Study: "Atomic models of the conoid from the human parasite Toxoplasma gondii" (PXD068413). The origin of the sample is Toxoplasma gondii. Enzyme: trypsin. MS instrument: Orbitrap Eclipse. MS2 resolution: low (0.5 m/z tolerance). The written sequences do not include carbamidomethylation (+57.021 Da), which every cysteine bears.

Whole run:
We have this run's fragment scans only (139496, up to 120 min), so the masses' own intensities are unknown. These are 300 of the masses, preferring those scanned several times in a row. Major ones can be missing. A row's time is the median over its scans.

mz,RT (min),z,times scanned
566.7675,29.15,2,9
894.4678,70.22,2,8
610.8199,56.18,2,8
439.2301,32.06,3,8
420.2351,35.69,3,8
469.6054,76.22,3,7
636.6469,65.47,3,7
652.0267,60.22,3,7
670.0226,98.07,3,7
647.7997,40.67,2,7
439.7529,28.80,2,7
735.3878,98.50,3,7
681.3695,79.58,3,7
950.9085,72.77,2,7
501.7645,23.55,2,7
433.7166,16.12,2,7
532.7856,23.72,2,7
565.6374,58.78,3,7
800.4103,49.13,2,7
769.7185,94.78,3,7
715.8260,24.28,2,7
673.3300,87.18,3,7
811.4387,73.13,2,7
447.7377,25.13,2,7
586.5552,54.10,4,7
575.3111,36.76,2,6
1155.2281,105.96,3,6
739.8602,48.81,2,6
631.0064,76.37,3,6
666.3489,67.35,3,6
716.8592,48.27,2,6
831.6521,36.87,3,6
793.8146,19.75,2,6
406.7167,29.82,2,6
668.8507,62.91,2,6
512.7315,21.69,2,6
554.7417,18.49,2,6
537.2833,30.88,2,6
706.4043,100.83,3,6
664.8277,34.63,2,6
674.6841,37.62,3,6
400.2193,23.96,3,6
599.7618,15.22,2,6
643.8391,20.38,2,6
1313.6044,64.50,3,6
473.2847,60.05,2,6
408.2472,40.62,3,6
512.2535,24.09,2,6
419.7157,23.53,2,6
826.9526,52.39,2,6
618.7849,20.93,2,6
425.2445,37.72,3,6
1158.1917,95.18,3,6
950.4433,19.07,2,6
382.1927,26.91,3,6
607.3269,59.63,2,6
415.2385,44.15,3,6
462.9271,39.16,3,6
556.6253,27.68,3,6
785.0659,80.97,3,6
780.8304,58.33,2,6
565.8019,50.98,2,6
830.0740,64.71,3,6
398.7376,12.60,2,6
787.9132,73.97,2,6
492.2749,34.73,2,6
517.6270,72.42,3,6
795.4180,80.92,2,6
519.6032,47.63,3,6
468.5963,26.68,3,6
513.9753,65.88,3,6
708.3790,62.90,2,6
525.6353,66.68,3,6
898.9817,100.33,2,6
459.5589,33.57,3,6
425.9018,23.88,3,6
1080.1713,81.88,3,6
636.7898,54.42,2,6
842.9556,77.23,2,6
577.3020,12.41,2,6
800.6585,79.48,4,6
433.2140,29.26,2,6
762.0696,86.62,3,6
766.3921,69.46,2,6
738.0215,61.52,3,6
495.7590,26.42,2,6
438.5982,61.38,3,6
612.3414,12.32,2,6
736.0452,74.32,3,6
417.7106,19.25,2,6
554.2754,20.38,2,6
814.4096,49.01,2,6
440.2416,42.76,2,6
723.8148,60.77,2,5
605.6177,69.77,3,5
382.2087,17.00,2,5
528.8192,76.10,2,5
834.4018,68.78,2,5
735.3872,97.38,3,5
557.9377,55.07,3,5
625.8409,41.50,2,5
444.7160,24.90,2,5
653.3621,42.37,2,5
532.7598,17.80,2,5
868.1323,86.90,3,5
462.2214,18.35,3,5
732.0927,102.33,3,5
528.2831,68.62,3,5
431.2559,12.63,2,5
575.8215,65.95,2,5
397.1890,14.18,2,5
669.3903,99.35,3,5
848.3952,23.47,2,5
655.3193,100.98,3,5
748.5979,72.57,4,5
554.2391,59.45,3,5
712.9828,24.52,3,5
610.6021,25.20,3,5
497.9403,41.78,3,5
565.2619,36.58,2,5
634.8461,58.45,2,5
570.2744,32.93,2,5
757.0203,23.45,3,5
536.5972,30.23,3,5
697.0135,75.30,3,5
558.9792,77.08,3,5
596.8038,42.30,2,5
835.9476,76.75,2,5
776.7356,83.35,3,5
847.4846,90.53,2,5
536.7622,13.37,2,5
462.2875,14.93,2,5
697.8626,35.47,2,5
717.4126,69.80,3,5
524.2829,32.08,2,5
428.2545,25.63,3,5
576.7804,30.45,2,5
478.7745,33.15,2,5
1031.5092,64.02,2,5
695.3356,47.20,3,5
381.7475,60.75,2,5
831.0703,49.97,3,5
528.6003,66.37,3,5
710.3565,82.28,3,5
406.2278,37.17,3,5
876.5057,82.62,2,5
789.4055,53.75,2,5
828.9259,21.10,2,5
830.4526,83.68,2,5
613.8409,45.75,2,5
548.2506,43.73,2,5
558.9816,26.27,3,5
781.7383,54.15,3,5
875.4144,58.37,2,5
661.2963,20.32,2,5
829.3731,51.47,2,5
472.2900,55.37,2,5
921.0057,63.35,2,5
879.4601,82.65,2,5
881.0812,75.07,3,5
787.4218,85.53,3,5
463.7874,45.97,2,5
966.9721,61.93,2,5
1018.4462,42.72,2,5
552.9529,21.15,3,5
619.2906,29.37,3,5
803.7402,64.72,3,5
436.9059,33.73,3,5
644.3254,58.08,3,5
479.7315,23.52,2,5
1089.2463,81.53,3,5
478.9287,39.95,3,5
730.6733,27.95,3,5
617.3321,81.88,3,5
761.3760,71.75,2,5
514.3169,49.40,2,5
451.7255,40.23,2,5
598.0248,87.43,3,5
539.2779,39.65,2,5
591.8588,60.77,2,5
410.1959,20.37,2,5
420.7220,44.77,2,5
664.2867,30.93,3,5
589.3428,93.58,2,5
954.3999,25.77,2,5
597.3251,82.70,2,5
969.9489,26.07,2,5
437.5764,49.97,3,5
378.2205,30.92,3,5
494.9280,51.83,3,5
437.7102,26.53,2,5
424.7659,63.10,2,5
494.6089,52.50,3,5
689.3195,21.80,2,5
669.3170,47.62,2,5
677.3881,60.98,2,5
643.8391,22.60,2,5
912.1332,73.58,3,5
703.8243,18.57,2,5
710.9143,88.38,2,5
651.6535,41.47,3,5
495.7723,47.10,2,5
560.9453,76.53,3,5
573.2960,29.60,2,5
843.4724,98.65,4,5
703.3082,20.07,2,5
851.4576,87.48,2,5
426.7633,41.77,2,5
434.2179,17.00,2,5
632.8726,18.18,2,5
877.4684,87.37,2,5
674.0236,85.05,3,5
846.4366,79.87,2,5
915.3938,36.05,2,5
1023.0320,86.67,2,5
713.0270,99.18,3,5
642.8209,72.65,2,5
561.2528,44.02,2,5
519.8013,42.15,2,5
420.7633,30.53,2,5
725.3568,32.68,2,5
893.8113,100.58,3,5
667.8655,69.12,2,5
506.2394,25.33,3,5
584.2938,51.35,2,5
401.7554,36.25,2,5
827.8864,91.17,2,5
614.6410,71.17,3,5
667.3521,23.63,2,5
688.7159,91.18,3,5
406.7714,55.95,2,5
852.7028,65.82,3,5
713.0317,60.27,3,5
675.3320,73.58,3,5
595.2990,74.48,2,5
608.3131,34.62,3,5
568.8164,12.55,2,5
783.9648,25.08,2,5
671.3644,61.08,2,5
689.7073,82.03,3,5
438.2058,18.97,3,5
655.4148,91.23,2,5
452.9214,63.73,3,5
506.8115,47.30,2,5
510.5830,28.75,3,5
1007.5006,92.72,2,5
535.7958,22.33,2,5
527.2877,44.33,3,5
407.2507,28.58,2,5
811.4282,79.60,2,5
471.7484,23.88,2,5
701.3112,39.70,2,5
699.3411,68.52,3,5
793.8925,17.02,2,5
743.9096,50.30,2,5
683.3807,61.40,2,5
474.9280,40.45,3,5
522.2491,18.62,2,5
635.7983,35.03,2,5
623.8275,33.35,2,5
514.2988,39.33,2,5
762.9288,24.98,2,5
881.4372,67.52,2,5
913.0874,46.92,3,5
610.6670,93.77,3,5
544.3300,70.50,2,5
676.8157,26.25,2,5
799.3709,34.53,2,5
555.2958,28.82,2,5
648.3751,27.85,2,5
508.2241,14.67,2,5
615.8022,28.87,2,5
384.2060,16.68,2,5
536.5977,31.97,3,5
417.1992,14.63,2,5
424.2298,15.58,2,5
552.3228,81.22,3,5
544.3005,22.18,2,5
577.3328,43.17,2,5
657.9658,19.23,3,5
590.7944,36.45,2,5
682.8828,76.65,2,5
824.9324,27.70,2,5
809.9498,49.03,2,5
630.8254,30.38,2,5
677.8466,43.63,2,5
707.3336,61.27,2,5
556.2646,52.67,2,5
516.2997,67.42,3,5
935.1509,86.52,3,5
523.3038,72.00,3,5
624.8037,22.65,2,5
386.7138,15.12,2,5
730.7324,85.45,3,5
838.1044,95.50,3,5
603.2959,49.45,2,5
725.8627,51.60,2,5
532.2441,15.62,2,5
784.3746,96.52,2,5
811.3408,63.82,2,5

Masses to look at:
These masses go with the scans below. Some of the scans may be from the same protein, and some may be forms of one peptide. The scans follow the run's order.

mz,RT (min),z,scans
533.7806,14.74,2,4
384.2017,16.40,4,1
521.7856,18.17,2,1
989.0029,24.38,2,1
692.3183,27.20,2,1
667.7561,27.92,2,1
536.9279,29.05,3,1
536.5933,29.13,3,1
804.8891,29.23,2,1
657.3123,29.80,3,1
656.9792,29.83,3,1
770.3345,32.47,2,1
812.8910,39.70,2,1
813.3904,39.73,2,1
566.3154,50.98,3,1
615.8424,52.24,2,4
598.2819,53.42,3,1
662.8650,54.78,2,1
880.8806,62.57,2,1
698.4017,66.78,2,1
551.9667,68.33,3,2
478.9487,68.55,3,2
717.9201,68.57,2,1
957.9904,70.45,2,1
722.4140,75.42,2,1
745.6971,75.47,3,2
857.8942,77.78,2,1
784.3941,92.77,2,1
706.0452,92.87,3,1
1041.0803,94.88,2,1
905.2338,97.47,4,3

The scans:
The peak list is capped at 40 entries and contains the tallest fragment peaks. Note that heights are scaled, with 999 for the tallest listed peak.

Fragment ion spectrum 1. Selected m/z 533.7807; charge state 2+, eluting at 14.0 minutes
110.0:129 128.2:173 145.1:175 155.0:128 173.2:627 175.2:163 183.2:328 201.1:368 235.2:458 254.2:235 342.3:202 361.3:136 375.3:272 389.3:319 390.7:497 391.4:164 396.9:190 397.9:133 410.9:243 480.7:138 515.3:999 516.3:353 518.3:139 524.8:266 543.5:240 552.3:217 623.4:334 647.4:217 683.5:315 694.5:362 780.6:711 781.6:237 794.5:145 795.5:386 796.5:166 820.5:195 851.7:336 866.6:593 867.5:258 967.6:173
Interpretation: VTATAAYNQK
Posterior probability: 99%
Fragment annotation: 173.2: a2, 183.2: b2-H2O, 201.1: b2, 254.2: b3-H2O, 389.3: y3, 515.3: b6, 516.3: b6 isotope, 524.8: parent-H2O^2+, 552.3: y4, 623.4: y5, 694.5: y6, 795.5: y7, 796.5: y7 isotope, 866.6: y8, 867.5: y8 isotope, 967.6: y9

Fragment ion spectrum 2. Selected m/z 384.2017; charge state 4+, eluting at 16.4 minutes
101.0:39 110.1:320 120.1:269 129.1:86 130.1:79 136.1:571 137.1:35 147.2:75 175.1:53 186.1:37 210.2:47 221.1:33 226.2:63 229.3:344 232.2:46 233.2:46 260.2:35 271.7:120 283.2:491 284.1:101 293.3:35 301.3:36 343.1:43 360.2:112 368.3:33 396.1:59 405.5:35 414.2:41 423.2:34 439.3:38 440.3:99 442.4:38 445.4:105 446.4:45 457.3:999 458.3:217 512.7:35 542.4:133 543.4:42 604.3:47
Interpretation: unassigned

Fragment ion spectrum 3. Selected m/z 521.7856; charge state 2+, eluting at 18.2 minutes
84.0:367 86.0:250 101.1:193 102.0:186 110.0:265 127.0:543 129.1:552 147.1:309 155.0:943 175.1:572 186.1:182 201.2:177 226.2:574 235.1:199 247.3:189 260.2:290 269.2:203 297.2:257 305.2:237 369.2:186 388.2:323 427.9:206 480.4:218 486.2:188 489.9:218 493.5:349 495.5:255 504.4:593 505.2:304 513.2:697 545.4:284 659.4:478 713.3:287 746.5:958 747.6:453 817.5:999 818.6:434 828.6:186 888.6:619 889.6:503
Interpretation: GPAASNSVLAR
Posterior probability: 99%
Fragment annotation: 86.0: imm. L/I, 127.0: a2, 155.0: b2, 175.1: y1, 226.2: b3, 269.2: a4, 297.2: b4, 480.4: b6-H2O, 493.5: y10^2+, 513.2: parent-H2O^2+, 545.4: y5, 659.4: y6, 746.5: y7, 747.6: y7 isotope, 817.5: y8, 818.6: y8 isotope, 888.6: y9

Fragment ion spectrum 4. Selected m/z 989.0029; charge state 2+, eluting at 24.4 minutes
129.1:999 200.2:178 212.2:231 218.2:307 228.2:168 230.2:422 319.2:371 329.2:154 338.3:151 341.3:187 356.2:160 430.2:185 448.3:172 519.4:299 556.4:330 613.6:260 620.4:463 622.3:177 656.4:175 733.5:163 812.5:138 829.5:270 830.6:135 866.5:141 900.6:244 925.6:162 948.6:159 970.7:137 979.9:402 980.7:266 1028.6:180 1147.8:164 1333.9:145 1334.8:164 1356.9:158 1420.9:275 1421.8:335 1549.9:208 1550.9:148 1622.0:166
Interpretation: none found

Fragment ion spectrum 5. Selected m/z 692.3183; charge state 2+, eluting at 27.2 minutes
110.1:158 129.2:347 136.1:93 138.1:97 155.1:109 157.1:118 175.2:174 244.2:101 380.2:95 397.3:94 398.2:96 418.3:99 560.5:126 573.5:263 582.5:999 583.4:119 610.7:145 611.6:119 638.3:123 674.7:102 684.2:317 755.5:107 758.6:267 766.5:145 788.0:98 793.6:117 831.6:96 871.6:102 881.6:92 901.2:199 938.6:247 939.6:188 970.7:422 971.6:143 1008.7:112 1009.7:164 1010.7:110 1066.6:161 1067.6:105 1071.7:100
Interpretation: YGPGAGDQTSQFR
Posterior probability: 99%
Fragment annotation: 157.1: y1-H2O, 175.2: y1, 418.3: a5, 582.5: y11^2+, 638.3: y5, 766.5: y6, 881.6: y7, 938.6: y8, 939.6: y8 isotope, 1009.7: y9, 1010.7: y9 isotope, 1066.6: y10, 1067.6: y10 isotope

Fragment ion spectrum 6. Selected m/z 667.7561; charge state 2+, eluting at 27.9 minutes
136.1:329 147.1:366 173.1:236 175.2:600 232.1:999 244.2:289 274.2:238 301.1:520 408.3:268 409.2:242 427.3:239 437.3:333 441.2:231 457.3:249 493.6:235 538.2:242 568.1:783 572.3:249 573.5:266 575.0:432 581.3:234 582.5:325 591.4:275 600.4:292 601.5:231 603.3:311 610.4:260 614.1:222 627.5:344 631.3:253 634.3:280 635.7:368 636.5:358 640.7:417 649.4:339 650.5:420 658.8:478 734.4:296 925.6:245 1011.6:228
Interpretation: unassigned

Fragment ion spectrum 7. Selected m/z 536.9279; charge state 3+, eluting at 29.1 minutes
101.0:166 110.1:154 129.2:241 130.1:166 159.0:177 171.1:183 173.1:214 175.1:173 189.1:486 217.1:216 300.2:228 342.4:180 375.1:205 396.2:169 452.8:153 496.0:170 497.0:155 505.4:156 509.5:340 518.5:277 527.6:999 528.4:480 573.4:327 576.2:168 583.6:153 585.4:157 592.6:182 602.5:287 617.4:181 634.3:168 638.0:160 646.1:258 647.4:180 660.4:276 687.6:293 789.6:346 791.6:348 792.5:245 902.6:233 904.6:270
Interpretation: SETSGELLSQHYTR isolated at M+1
Posterior probability: 99%
Fragment annotation: 110.1: imm. H, 175.1: y1, 189.1: a2, 217.1: b2, 300.2: b3-H2O, 452.8: y7^2+ or b9^2+, 509.5: y8^2+, 573.4: b6-H2O or y9^2+, 585.4: b11^2+, 602.5: y10^2+, 646.1: y11^2+, 791.6: y6, 904.6: y7 or b9

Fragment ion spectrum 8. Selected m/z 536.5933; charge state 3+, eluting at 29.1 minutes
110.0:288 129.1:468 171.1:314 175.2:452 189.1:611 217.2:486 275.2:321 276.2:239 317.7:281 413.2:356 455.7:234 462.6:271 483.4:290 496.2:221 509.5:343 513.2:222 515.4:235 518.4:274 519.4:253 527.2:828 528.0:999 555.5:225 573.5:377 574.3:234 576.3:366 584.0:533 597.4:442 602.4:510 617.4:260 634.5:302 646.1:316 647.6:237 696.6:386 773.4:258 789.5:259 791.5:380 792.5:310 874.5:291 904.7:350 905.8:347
Interpretation: SETSGELLSQHYTR
Posterior probability: 99%
Fragment annotation: 110.0: imm. H, 175.2: y1, 189.1: a2, 217.2: b2, 509.5: y8^2+, 576.3: y4, 602.4: y10^2+, 646.1: y11^2+, 696.6: y12^2+, 773.4: y6-H2O, 791.5: y6, 904.7: y7 or b9

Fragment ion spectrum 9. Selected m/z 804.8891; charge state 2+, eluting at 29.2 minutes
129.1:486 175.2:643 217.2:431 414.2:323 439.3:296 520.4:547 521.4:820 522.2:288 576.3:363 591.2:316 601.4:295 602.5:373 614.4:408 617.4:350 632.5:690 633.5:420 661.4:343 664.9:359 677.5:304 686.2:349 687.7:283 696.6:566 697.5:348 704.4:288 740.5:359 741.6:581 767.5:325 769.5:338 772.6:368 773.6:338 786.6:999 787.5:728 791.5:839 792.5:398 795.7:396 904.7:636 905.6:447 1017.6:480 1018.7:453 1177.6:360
Interpretation: SETSGELLSQHYTR isolated at M+1
Posterior probability: 99%
Fragment annotation: 175.2: y1, 217.2: b2, 439.3: y3, 576.3: y4, 591.2: b6, 602.5: y10^2+, 687.7: y12-H2O^2+, 696.6: y12^2+, 704.4: y5 or b7, 791.5: y6, 792.5: y6 isotope, 795.7: parent-H2O^2+, 904.7: y7, 905.6: y7 isotope, 1017.6: y8

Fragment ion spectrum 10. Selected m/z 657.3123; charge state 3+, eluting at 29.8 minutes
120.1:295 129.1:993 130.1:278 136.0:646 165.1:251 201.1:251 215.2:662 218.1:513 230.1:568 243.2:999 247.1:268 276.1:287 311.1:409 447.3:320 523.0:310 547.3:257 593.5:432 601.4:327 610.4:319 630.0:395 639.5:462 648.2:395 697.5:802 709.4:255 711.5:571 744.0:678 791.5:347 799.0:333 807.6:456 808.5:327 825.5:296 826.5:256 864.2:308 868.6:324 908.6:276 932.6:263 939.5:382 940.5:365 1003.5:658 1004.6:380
Interpretation: LEIKPGETEM(+15.99)QSYNDAK isolated at M+1
Posterior probability: 99%
Fragment annotation: 136.0: imm. Y, 201.1: y2-NH3, 215.2: a2, 218.1: y2, 243.2: b2, 447.3: y4, 610.4: y5, 697.5: y6, 807.6: y14^2+, 825.5: y7, 864.2: y15^2+, 868.6: b8

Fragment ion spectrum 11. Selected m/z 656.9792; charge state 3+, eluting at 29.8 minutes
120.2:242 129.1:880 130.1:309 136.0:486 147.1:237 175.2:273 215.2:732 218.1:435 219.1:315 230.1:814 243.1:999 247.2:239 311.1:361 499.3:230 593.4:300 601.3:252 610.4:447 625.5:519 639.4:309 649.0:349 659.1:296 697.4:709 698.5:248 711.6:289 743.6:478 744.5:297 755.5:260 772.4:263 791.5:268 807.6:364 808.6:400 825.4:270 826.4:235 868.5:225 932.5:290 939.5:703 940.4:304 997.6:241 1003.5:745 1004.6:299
Interpretation: LEIKPGETEM(+15.99)QSYNDAK
Posterior probability: 99%
Fragment annotation: 129.1: y1-H2O, 136.0: imm. Y, 147.1: y1, 215.2: a2, 218.1: y2, 243.1: b2, 499.3: b9^2+, 610.4: y5, 697.4: y6, 698.5: y6 isotope, 743.6: y13^2+, 807.6: y14^2+, 825.4: y7, 868.5: b8, 997.6: b9

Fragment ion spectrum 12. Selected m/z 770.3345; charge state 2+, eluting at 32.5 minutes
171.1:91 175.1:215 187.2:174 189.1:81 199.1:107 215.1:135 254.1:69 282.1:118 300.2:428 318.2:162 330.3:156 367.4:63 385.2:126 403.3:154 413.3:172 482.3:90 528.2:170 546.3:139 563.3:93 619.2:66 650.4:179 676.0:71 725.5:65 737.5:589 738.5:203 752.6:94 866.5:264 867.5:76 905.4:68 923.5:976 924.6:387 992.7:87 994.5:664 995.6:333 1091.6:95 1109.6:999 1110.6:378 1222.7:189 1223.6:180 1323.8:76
Interpretation: ESTLDAGESSCLDR
Posterior probability: 99%
Fragment annotation: 175.1: y1, 189.1: a2, 199.1: b2-H2O, 300.2: b3-H2O, 318.2: b3, 403.3: y3, 413.3: b4-H2O, 528.2: b5-H2O, 546.3: b5, 563.3: y4, 650.4: y5, 737.5: y6, 738.5: y6 isotope, 866.5: y7, 867.5: y7 isotope, 905.4: y8-H2O, 923.5: y8, 924.6: y8 isotope, 994.5: y9, 995.6: y9 isotope, 1091.6: y10-H2O, 1109.6: y10, 1110.6: y10 isotope, 1222.7: y11, 1223.6: y11 isotope, 1323.8: y12

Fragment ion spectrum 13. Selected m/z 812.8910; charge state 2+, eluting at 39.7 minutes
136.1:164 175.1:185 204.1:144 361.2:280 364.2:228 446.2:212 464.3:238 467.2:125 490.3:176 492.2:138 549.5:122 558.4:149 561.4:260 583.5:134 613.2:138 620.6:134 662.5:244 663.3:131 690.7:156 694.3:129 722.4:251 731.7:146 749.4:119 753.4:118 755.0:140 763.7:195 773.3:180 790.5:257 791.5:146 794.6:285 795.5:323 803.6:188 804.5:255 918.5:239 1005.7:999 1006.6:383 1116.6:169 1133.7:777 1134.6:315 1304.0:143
Interpretation: YGTGIQSQQTAEWR
Posterior probability: 99%
Fragment annotation: 175.1: y1, 361.2: y2 or b4-H2O, 464.3: a5, 490.3: y3, 492.2: b5, 561.4: y4, 620.6: b6, 662.5: y5, 663.3: y5 isotope, 731.7: y13^2+, 790.5: y6, 791.5: y6 isotope, 918.5: y7, 1005.7: y8, 1006.6: y8 isotope, 1116.6: y9-NH3, 1133.7: y9, 1134.6: y9 isotope, 1304.0: y11

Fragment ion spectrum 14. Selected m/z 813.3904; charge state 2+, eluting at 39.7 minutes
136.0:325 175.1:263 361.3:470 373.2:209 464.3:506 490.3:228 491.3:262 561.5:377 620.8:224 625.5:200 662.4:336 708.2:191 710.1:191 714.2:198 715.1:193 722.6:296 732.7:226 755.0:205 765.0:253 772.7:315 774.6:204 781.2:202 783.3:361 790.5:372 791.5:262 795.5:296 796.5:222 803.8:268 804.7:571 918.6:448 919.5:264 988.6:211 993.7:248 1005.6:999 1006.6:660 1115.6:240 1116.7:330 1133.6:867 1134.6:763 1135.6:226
Interpretation: YGTGIQSQQTAEWR isolated at M+1
Posterior probability: 99%
Fragment annotation: 175.1: y1, 361.3: y2, 464.3: a5, 490.3: y3, 561.5: y4, 662.4: y5, 722.6: y13-H2O^2+, 790.5: y6, 803.8: parent-H2O^2+, 918.6: y7, 919.5: y7 isotope, 988.6: y8-NH3, 1005.6: y8, 1006.6: y8 isotope, 1115.6: y9-H2O, 1133.6: y9, 1134.6: y9 isotope

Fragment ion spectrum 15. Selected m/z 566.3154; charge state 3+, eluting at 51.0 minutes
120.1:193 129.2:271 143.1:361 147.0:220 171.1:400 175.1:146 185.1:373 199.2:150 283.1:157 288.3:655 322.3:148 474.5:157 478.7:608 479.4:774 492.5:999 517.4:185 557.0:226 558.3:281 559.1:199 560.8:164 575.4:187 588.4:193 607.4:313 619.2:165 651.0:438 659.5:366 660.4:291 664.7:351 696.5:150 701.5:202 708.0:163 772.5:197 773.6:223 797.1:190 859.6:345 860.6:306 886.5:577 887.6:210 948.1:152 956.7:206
Interpretation: (-17.03)-QVWSVREKLAGVWR
Posterior probability: 90%
Fragment annotation: 175.1: y1, 199.2: b3^2+, 517.4: y4, 558.3: y9^2+, 588.4: y5, 607.4: y10^2+, 619.2: b11^2+, 651.0: y11^2+, 701.5: y6

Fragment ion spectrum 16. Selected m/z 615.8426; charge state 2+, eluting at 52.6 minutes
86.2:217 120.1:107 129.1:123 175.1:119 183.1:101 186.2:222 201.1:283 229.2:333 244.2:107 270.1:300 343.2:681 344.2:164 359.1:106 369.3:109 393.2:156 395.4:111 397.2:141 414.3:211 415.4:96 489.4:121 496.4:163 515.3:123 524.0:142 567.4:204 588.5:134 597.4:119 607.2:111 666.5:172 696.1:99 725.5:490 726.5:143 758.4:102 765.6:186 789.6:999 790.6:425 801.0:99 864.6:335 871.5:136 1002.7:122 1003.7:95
Interpretation: no peptide assigned

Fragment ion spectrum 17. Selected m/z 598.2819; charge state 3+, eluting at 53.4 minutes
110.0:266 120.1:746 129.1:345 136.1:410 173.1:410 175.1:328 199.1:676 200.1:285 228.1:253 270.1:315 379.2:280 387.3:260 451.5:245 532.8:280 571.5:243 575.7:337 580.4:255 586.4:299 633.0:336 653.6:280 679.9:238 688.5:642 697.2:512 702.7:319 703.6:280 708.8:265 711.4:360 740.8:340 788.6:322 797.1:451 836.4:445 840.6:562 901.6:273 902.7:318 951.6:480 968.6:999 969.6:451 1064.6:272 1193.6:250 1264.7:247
Interpretation: ISSLQAELDSYCHNR
Posterior probability: 99%
Fragment annotation: 110.0: imm. H, 136.1: imm. Y, 173.1: a2, 175.1: y1, 270.1: b3-H2O, 532.8: y8^2+, 586.4: y4, 633.0: y10^2+, 697.2: y11^2+, 797.1: y13^2+, 836.4: y6, 840.6: y14^2+, 951.6: y7, 1064.6: y8, 1193.6: y9, 1264.7: y10

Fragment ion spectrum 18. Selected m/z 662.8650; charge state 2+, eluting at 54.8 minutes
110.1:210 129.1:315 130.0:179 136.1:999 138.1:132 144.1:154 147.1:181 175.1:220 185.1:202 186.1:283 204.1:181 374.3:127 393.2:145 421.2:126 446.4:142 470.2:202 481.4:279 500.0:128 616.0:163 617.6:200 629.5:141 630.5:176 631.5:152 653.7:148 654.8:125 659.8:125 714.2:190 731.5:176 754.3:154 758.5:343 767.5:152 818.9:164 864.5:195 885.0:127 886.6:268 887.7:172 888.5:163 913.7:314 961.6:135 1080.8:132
Interpretation: EPLVQEAALAAGR
Posterior probability: 99%
Fragment annotation: 175.1: y1, 374.3: y4, 421.2: b4-H2O, 629.5: y7, 653.7: parent-H2O^2+, 758.5: y8, 767.5: b7, 886.6: y9, 887.7: y9 isotope

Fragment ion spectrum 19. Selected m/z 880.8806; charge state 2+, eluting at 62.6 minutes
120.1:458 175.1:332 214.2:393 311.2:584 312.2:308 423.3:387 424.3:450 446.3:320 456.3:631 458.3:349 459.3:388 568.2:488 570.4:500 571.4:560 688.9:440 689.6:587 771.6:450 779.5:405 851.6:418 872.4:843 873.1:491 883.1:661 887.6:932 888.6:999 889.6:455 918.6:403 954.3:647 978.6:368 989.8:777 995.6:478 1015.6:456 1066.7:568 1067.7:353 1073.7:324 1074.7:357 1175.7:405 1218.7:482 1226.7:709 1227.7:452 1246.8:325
Interpretation: AANDYCASEFADSLAR
Posterior probability: 90%
Fragment annotation: 120.1: imm. F, 175.1: y1, 446.3: y4, 779.5: y7, 995.6: y9, 1066.7: y10, 1067.7: y10 isotope, 1226.7: y11, 1227.7: y11 isotope

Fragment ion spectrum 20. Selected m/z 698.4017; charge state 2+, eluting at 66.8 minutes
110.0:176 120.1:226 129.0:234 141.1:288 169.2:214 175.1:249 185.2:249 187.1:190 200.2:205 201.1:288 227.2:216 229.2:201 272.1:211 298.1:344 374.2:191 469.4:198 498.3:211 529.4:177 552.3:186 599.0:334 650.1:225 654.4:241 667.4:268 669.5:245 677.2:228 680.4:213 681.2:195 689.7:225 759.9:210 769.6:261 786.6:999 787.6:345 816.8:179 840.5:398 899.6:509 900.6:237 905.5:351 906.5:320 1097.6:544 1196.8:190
Interpretation: AGAPSLLSPGVSALR
Posterior probability: 90%
Fragment annotation: 129.0: b2, 175.1: y1, 200.2: b3, 469.4: a6, 599.0: y12^2+, 669.5: a8, 689.7: parent-H2O^2+, 786.6: y8, 787.6: y8 isotope, 899.6: y9, 900.6: y9 isotope, 1196.8: y12

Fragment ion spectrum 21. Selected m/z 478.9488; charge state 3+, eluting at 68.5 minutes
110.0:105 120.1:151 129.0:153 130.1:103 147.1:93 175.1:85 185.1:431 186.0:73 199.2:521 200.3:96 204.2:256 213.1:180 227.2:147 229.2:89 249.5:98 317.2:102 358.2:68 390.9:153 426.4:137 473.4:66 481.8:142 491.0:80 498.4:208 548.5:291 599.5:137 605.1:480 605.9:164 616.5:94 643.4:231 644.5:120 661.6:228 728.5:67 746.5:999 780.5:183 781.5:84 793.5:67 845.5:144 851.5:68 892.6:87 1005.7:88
Interpretation: ILLDEAHGLGVLGK
Posterior probability: 99%
Fragment annotation: 110.0: imm. H, 129.0: y1-H2O, 147.1: y1, 199.2: a2, 204.2: y2, 227.2: b2, 317.2: y3, 390.9: y8^2+, 426.4: y9^2+, 481.8: b9^2+ or y10-H2O^2+, 491.0: y10^2+, 548.5: y11^2+, 605.1: y12^2+, 616.5: b12^2+, 643.4: y7, 644.5: y7 isotope, 661.6: y13^2+, 780.5: y8, 781.5: y8 isotope, 851.5: y9

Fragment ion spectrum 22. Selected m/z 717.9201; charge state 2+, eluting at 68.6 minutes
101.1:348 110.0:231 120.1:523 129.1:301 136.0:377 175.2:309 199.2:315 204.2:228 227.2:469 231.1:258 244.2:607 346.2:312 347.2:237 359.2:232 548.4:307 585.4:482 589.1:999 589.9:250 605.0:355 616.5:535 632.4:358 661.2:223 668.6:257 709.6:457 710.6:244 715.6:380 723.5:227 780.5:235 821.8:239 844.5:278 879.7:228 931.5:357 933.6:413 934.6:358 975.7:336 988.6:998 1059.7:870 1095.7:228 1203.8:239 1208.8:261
Same neutral mass as scan 21, at another charge and at about the same time. Shared peaks include scan 21's b2, b12^2+, y2, y8, y11^2+, y12^2+ and y13^2+.
Interpretation: ILLDEAHGLGVLGK
Posterior probability: 90%
Fragment annotation: 110.0: imm. H, 129.1: y1-H2O, 199.2: a2, 204.2: y2, 227.2: b2, 548.4: y11^2+, 605.0: y12^2+, 616.5: b12^2+, 661.2: y13^2+, 780.5: y8, 1095.7: y11, 1208.8: y12

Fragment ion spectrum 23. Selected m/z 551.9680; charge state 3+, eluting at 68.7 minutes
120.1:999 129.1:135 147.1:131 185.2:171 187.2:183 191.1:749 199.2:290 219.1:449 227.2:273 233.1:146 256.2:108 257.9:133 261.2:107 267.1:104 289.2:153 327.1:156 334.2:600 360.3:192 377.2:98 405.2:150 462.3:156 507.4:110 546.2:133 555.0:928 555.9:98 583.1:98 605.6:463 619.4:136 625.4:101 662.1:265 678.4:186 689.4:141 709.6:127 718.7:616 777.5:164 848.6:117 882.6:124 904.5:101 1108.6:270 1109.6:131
Interpretation: AFLITPEKEYPFAK
Posterior probability: 99%
Fragment annotation: 120.1: imm. F, 129.1: y1-H2O, 147.1: y1, 191.1: a2, 219.1: b2, 462.3: y4, 555.0: y9^2+, 605.6: y10^2+, 625.4: y5, 662.1: y11^2+, 718.7: y12^2+, 882.6: y7, 1108.6: y9, 1109.6: y9 isotope

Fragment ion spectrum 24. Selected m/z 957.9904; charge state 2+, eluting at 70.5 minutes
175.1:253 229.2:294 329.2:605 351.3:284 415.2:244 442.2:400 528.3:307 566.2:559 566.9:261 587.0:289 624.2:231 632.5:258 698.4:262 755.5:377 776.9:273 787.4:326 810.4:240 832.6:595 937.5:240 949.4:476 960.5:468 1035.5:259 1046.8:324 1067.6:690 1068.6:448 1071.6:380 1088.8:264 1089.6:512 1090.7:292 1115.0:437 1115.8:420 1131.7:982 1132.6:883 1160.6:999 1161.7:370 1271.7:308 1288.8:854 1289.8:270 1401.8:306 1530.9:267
Interpretation: VGVEELQAEQSLQSEIR
Posterior probability: 99%
Fragment annotation: 175.1: y1, 632.5: y5, 755.5: b7, 832.6: y7, 937.5: b9-H2O, 949.4: parent-H2O^2+, 960.5: y8, 1089.6: y9, 1090.7: y9 isotope, 1160.6: y10, 1161.7: y10 isotope, 1271.7: y11-NH3, 1288.8: y11, 1289.8: y11 isotope, 1401.8: y12, 1530.9: y13

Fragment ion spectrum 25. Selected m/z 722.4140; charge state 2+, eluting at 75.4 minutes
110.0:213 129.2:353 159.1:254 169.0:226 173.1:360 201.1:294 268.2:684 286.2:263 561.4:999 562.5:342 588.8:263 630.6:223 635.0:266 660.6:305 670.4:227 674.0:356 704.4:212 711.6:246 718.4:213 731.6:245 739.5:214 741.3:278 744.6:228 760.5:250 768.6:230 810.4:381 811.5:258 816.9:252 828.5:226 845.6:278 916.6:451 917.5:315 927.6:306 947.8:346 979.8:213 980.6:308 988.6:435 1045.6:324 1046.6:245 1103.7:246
Interpretation: ATLLEANAVPVFAK
Posterior probability: 99%
Fragment annotation: 129.2: y1-H2O, 173.1: b2, 268.2: b3-H2O, 286.2: b3, 561.4: y5, 562.5: y5 isotope, 660.6: y6, 731.6: y7, 828.5: y8-NH3, 845.6: y8, 916.6: y9, 917.5: y9 isotope, 980.6: b10, 1045.6: y10, 1046.6: y10 isotope

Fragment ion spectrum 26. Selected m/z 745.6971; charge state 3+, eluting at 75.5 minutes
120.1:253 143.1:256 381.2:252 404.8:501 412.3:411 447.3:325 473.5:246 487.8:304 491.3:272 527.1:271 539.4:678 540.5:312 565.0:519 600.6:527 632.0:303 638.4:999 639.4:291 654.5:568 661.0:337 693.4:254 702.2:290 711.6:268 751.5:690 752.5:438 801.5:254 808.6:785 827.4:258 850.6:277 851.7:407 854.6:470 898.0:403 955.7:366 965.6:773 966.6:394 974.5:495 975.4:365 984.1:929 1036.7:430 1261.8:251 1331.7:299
Interpretation: GLEEHFNM(+15.99)PGAADVIVGTFSK
Posterior probability: 99%
Fragment annotation: 120.1: imm. F, 143.1: a2, 381.2: y3, 487.8: b8^2+, 539.4: y5, 540.5: y5 isotope, 565.0: b10^2+, 600.6: b11^2+, 638.4: y6, 639.4: y6 isotope, 693.4: b13^2+, 751.5: y7, 752.5: y7 isotope, 827.4: b7, 850.6: y8, 965.6: y9, 966.6: y9 isotope, 974.5: b8, 975.4: b8 isotope, 1036.7: y10, 1261.8: y13

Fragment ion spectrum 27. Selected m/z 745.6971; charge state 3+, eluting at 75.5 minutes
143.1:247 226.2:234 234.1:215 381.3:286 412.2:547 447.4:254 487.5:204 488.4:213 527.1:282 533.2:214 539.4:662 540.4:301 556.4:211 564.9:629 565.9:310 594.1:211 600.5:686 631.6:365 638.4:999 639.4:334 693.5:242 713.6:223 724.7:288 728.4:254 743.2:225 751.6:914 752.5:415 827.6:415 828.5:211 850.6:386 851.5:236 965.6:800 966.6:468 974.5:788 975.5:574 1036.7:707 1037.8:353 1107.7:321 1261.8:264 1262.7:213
Same precursor as scan 26 and at about the same time. Shared peaks include that scan's y3, y5, y6, y7, y8, y9, y10 and y13.
Interpretation: GLEEHFNM(+15.99)PGAADVIVGTFSK
Posterior probability: 99%
Fragment annotation: 143.1: a2, 234.1: y2, 381.3: y3, 539.4: y5, 540.4: y5 isotope, 564.9: b10^2+, 600.5: b11^2+, 631.6: y13^2+, 638.4: y6, 639.4: y6 isotope, 693.5: b13^2+, 743.2: b14^2+, 751.6: y7, 752.5: y7 isotope, 850.6: y8, 851.5: y8 isotope, 965.6: y9, 966.6: y9 isotope, 974.5: b8, 975.5: b8 isotope, 1036.7: y10, 1037.8: y10 isotope, 1107.7: y11, 1261.8: y13, 1262.7: y13 isotope

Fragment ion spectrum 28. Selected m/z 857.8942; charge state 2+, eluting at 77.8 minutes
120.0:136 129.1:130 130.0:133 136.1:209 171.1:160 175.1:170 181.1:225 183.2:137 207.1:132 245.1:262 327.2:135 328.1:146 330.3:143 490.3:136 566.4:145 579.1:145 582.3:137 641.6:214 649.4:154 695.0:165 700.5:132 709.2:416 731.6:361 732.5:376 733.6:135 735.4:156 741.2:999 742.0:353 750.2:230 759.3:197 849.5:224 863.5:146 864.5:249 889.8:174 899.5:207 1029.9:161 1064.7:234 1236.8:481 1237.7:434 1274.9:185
Interpretation: AYPM(+15.99)SSYSYLDFVR
Posterior probability: 90%
Fragment annotation: 120.0: imm. F, 136.1: imm. Y, 175.1: y1, 207.1: a2, 566.4: b5, 649.4: y5, 741.2: y12^2+, 899.5: y7, 1236.8: y10, 1237.7: y10 isotope

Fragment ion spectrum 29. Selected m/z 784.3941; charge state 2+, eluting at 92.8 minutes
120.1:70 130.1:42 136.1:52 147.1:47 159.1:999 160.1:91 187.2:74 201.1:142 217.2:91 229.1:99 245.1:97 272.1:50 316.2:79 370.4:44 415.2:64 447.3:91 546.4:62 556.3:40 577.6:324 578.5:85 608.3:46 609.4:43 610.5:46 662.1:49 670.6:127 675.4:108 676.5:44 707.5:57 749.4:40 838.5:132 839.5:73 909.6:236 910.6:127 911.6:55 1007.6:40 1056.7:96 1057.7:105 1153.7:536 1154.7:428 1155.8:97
Interpretation: DLWPFAYEVSNVK
Posterior probability: 99%
Fragment annotation: 120.1: imm. F, 130.1: y1-NH3, 136.1: imm. Y, 147.1: y1, 159.1: imm. W, 201.1: a2, 229.1: b2, 415.2: b3, 447.3: y4, 546.4: y5, 577.6: y10^2+, 670.6: y11^2+, 675.4: y6, 676.5: y6 isotope, 838.5: y7, 839.5: y7 isotope, 909.6: y8, 910.6: y8 isotope, 1056.7: y9, 1153.7: y10, 1154.7: y10 isotope

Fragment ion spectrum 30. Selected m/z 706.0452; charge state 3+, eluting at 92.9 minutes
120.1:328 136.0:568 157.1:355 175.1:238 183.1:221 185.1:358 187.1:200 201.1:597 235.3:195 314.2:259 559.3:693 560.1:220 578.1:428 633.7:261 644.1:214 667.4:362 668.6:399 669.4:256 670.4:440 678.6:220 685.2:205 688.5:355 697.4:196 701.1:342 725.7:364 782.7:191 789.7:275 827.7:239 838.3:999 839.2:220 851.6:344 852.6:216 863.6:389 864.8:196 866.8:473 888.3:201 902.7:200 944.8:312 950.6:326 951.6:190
Interpretation: ALEAGPGAIEDAAVAIAHAAAAR
Posterior probability: 99%
Fragment annotation: 157.1: a2 or y1-H2O, 175.1: y1, 185.1: b2, 314.2: b3, 559.3: y18^3+, 578.1: y19^3+, 633.7: b14^2+, 667.4: y7 or b8, 725.7: y15^2+ or b16^2+, 789.7: y17^2+, 838.3: y18^2+, 851.6: y9, 852.6: y9 isotope, 866.8: y19^2+, 950.6: y10, 951.6: y10 isotope

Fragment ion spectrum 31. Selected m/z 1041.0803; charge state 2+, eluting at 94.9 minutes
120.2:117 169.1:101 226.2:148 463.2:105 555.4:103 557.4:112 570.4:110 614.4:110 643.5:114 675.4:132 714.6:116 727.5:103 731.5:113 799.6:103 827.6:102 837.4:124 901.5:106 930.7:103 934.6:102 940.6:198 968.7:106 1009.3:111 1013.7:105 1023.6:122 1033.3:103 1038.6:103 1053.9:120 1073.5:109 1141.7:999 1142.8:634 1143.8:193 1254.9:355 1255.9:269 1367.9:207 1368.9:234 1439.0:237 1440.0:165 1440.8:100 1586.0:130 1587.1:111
Interpretation: GGVGPQFALLPQQLLSAQTR
Posterior probability: 90%
Fragment annotation: 120.2: imm. F, 643.5: b7, 675.4: y6, 714.6: b8, 799.6: a9, 827.6: b9, 934.6: y17^2+, 940.6: b10, 1141.7: y10, 1142.8: y10 isotope, 1254.9: y11, 1255.9: y11 isotope, 1367.9: y12, 1439.0: y13, 1440.0: y13 isotope, 1586.0: y14, 1587.1: y14 isotope

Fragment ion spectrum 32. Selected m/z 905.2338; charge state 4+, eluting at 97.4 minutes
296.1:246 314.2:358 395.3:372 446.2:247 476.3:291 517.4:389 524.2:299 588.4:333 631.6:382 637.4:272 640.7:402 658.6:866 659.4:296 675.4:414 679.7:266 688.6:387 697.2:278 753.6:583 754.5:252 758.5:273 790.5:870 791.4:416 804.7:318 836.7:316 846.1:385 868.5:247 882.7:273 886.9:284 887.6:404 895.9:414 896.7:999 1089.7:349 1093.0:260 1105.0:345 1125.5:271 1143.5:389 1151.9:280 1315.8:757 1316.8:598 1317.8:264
Interpretation: unassigned

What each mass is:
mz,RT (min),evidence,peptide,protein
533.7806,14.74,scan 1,VTATAAYNQK,serine C-palmitoyltransferase (A0A125YFZ0)
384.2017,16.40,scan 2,unknown,-
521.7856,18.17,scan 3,GPAASNSVLAR,Myb family DNA-binding domain-containing protein (S8F930)
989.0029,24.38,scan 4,unknown,-
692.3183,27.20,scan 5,YGPGAGDQTSQFR,MIC13
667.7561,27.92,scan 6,unknown,-
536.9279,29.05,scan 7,SETSGELLSQHYTR isolated at M+1,MIC13
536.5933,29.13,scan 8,SETSGELLSQHYTR,MIC13
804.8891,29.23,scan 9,SETSGELLSQHYTR isolated at M+1,MIC13
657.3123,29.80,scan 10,LEIKPGETEM(+15.99)QSYNDAK isolated at M+1,serine C-palmitoyltransferase (A0A125YFZ0)
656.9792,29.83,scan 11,LEIKPGETEM(+15.99)QSYNDAK,serine C-palmitoyltransferase (A0A125YFZ0)
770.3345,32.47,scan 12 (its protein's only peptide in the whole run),ESTLDAGESSCLDR,Mitochondrial import inner membrane translocase subunit (S8GDE0) (rests on one peptide)
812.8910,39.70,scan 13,YGTGIQSQQTAEWR,MIC13
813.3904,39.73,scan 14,YGTGIQSQQTAEWR isolated at M+1,MIC13
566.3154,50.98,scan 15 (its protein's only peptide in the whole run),(-17.03)-QVWSVREKLAGVWR,"Transporter, small conductance mechanosensitive ion channel (MscS) family protein (S8EQU2) (rests on one peptide)"
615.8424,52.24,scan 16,unknown,-
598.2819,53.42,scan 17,ISSLQAELDSYCHNR,MIC13
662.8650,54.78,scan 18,EPLVQEAALAAGR,serine C-palmitoyltransferase (A0A125YFZ0)
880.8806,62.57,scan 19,AANDYCASEFADSLAR,MIC13
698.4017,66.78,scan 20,AGAPSLLSPGVSALR,PHD-finger domain-containing protein (S8EZZ6)
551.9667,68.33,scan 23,AFLITPEKEYPFAK,Myb family DNA-binding domain-containing protein (S8F930)
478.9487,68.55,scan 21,ILLDEAHGLGVLGK,serine C-palmitoyltransferase (A0A125YFZ0)
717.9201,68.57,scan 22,ILLDEAHGLGVLGK,serine C-palmitoyltransferase (A0A125YFZ0)
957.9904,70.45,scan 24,VGVEELQAEQSLQSEIR,Myb family DNA-binding domain-containing protein (S8F930)
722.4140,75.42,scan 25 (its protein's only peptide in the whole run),ATLLEANAVPVFAK,Tetratricopeptide repeat-containing protein (A0A125YTB0) (rests on one peptide)
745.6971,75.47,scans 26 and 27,GLEEHFNM(+15.99)PGAADVIVGTFSK,serine C-palmitoyltransferase (A0A125YFZ0)
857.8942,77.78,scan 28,AYPM(+15.99)SSYSYLDFVR,serine C-palmitoyltransferase (A0A125YFZ0)
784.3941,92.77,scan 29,DLWPFAYEVSNVK,serine C-palmitoyltransferase (A0A125YFZ0)
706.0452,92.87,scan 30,ALEAGPGAIEDAAVAIAHAAAAR,Uncharacterized protein (A0A125YYW1)
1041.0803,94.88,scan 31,GGVGPQFALLPQQLLSAQTR,PHD-finger domain-containing protein (S8EZZ6)
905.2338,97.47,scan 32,unknown,-

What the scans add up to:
- Scans 1, 10, 11, 18, 21, 22, 26, 27, 28 and 29: 7 peptides of serine C-palmitoyltransferase (TGME49_290980, A0A125YFZ0). These scans cover residues 155-171, 178-190, 201-227, 363-376, 380-400 and 539-548 of its 571 residues.
- Scans 3, 23 and 24: 3 peptides of Myb family DNA-binding domain-containing protein (TGME49_213890, S8F930). These scans cover residues 324-337, 427-437 and 470-486 of its 1126 residues.
- Scans 5, 7, 8, 9, 13, 14, 17 and 19: 5 peptides of Microneme protein MIC13 (MIC13, A0A125YWL1). These scans cover residues 50-64, 85-98, 219-232 and 381-409 of its 468 residues.
- Scans 20 and 31: 2 peptides of PHD-finger domain-containing protein (TGME49_234900, S8EZZ6). These scans cover residues 1175-1189 and 1405-1424 of its 4669 residues.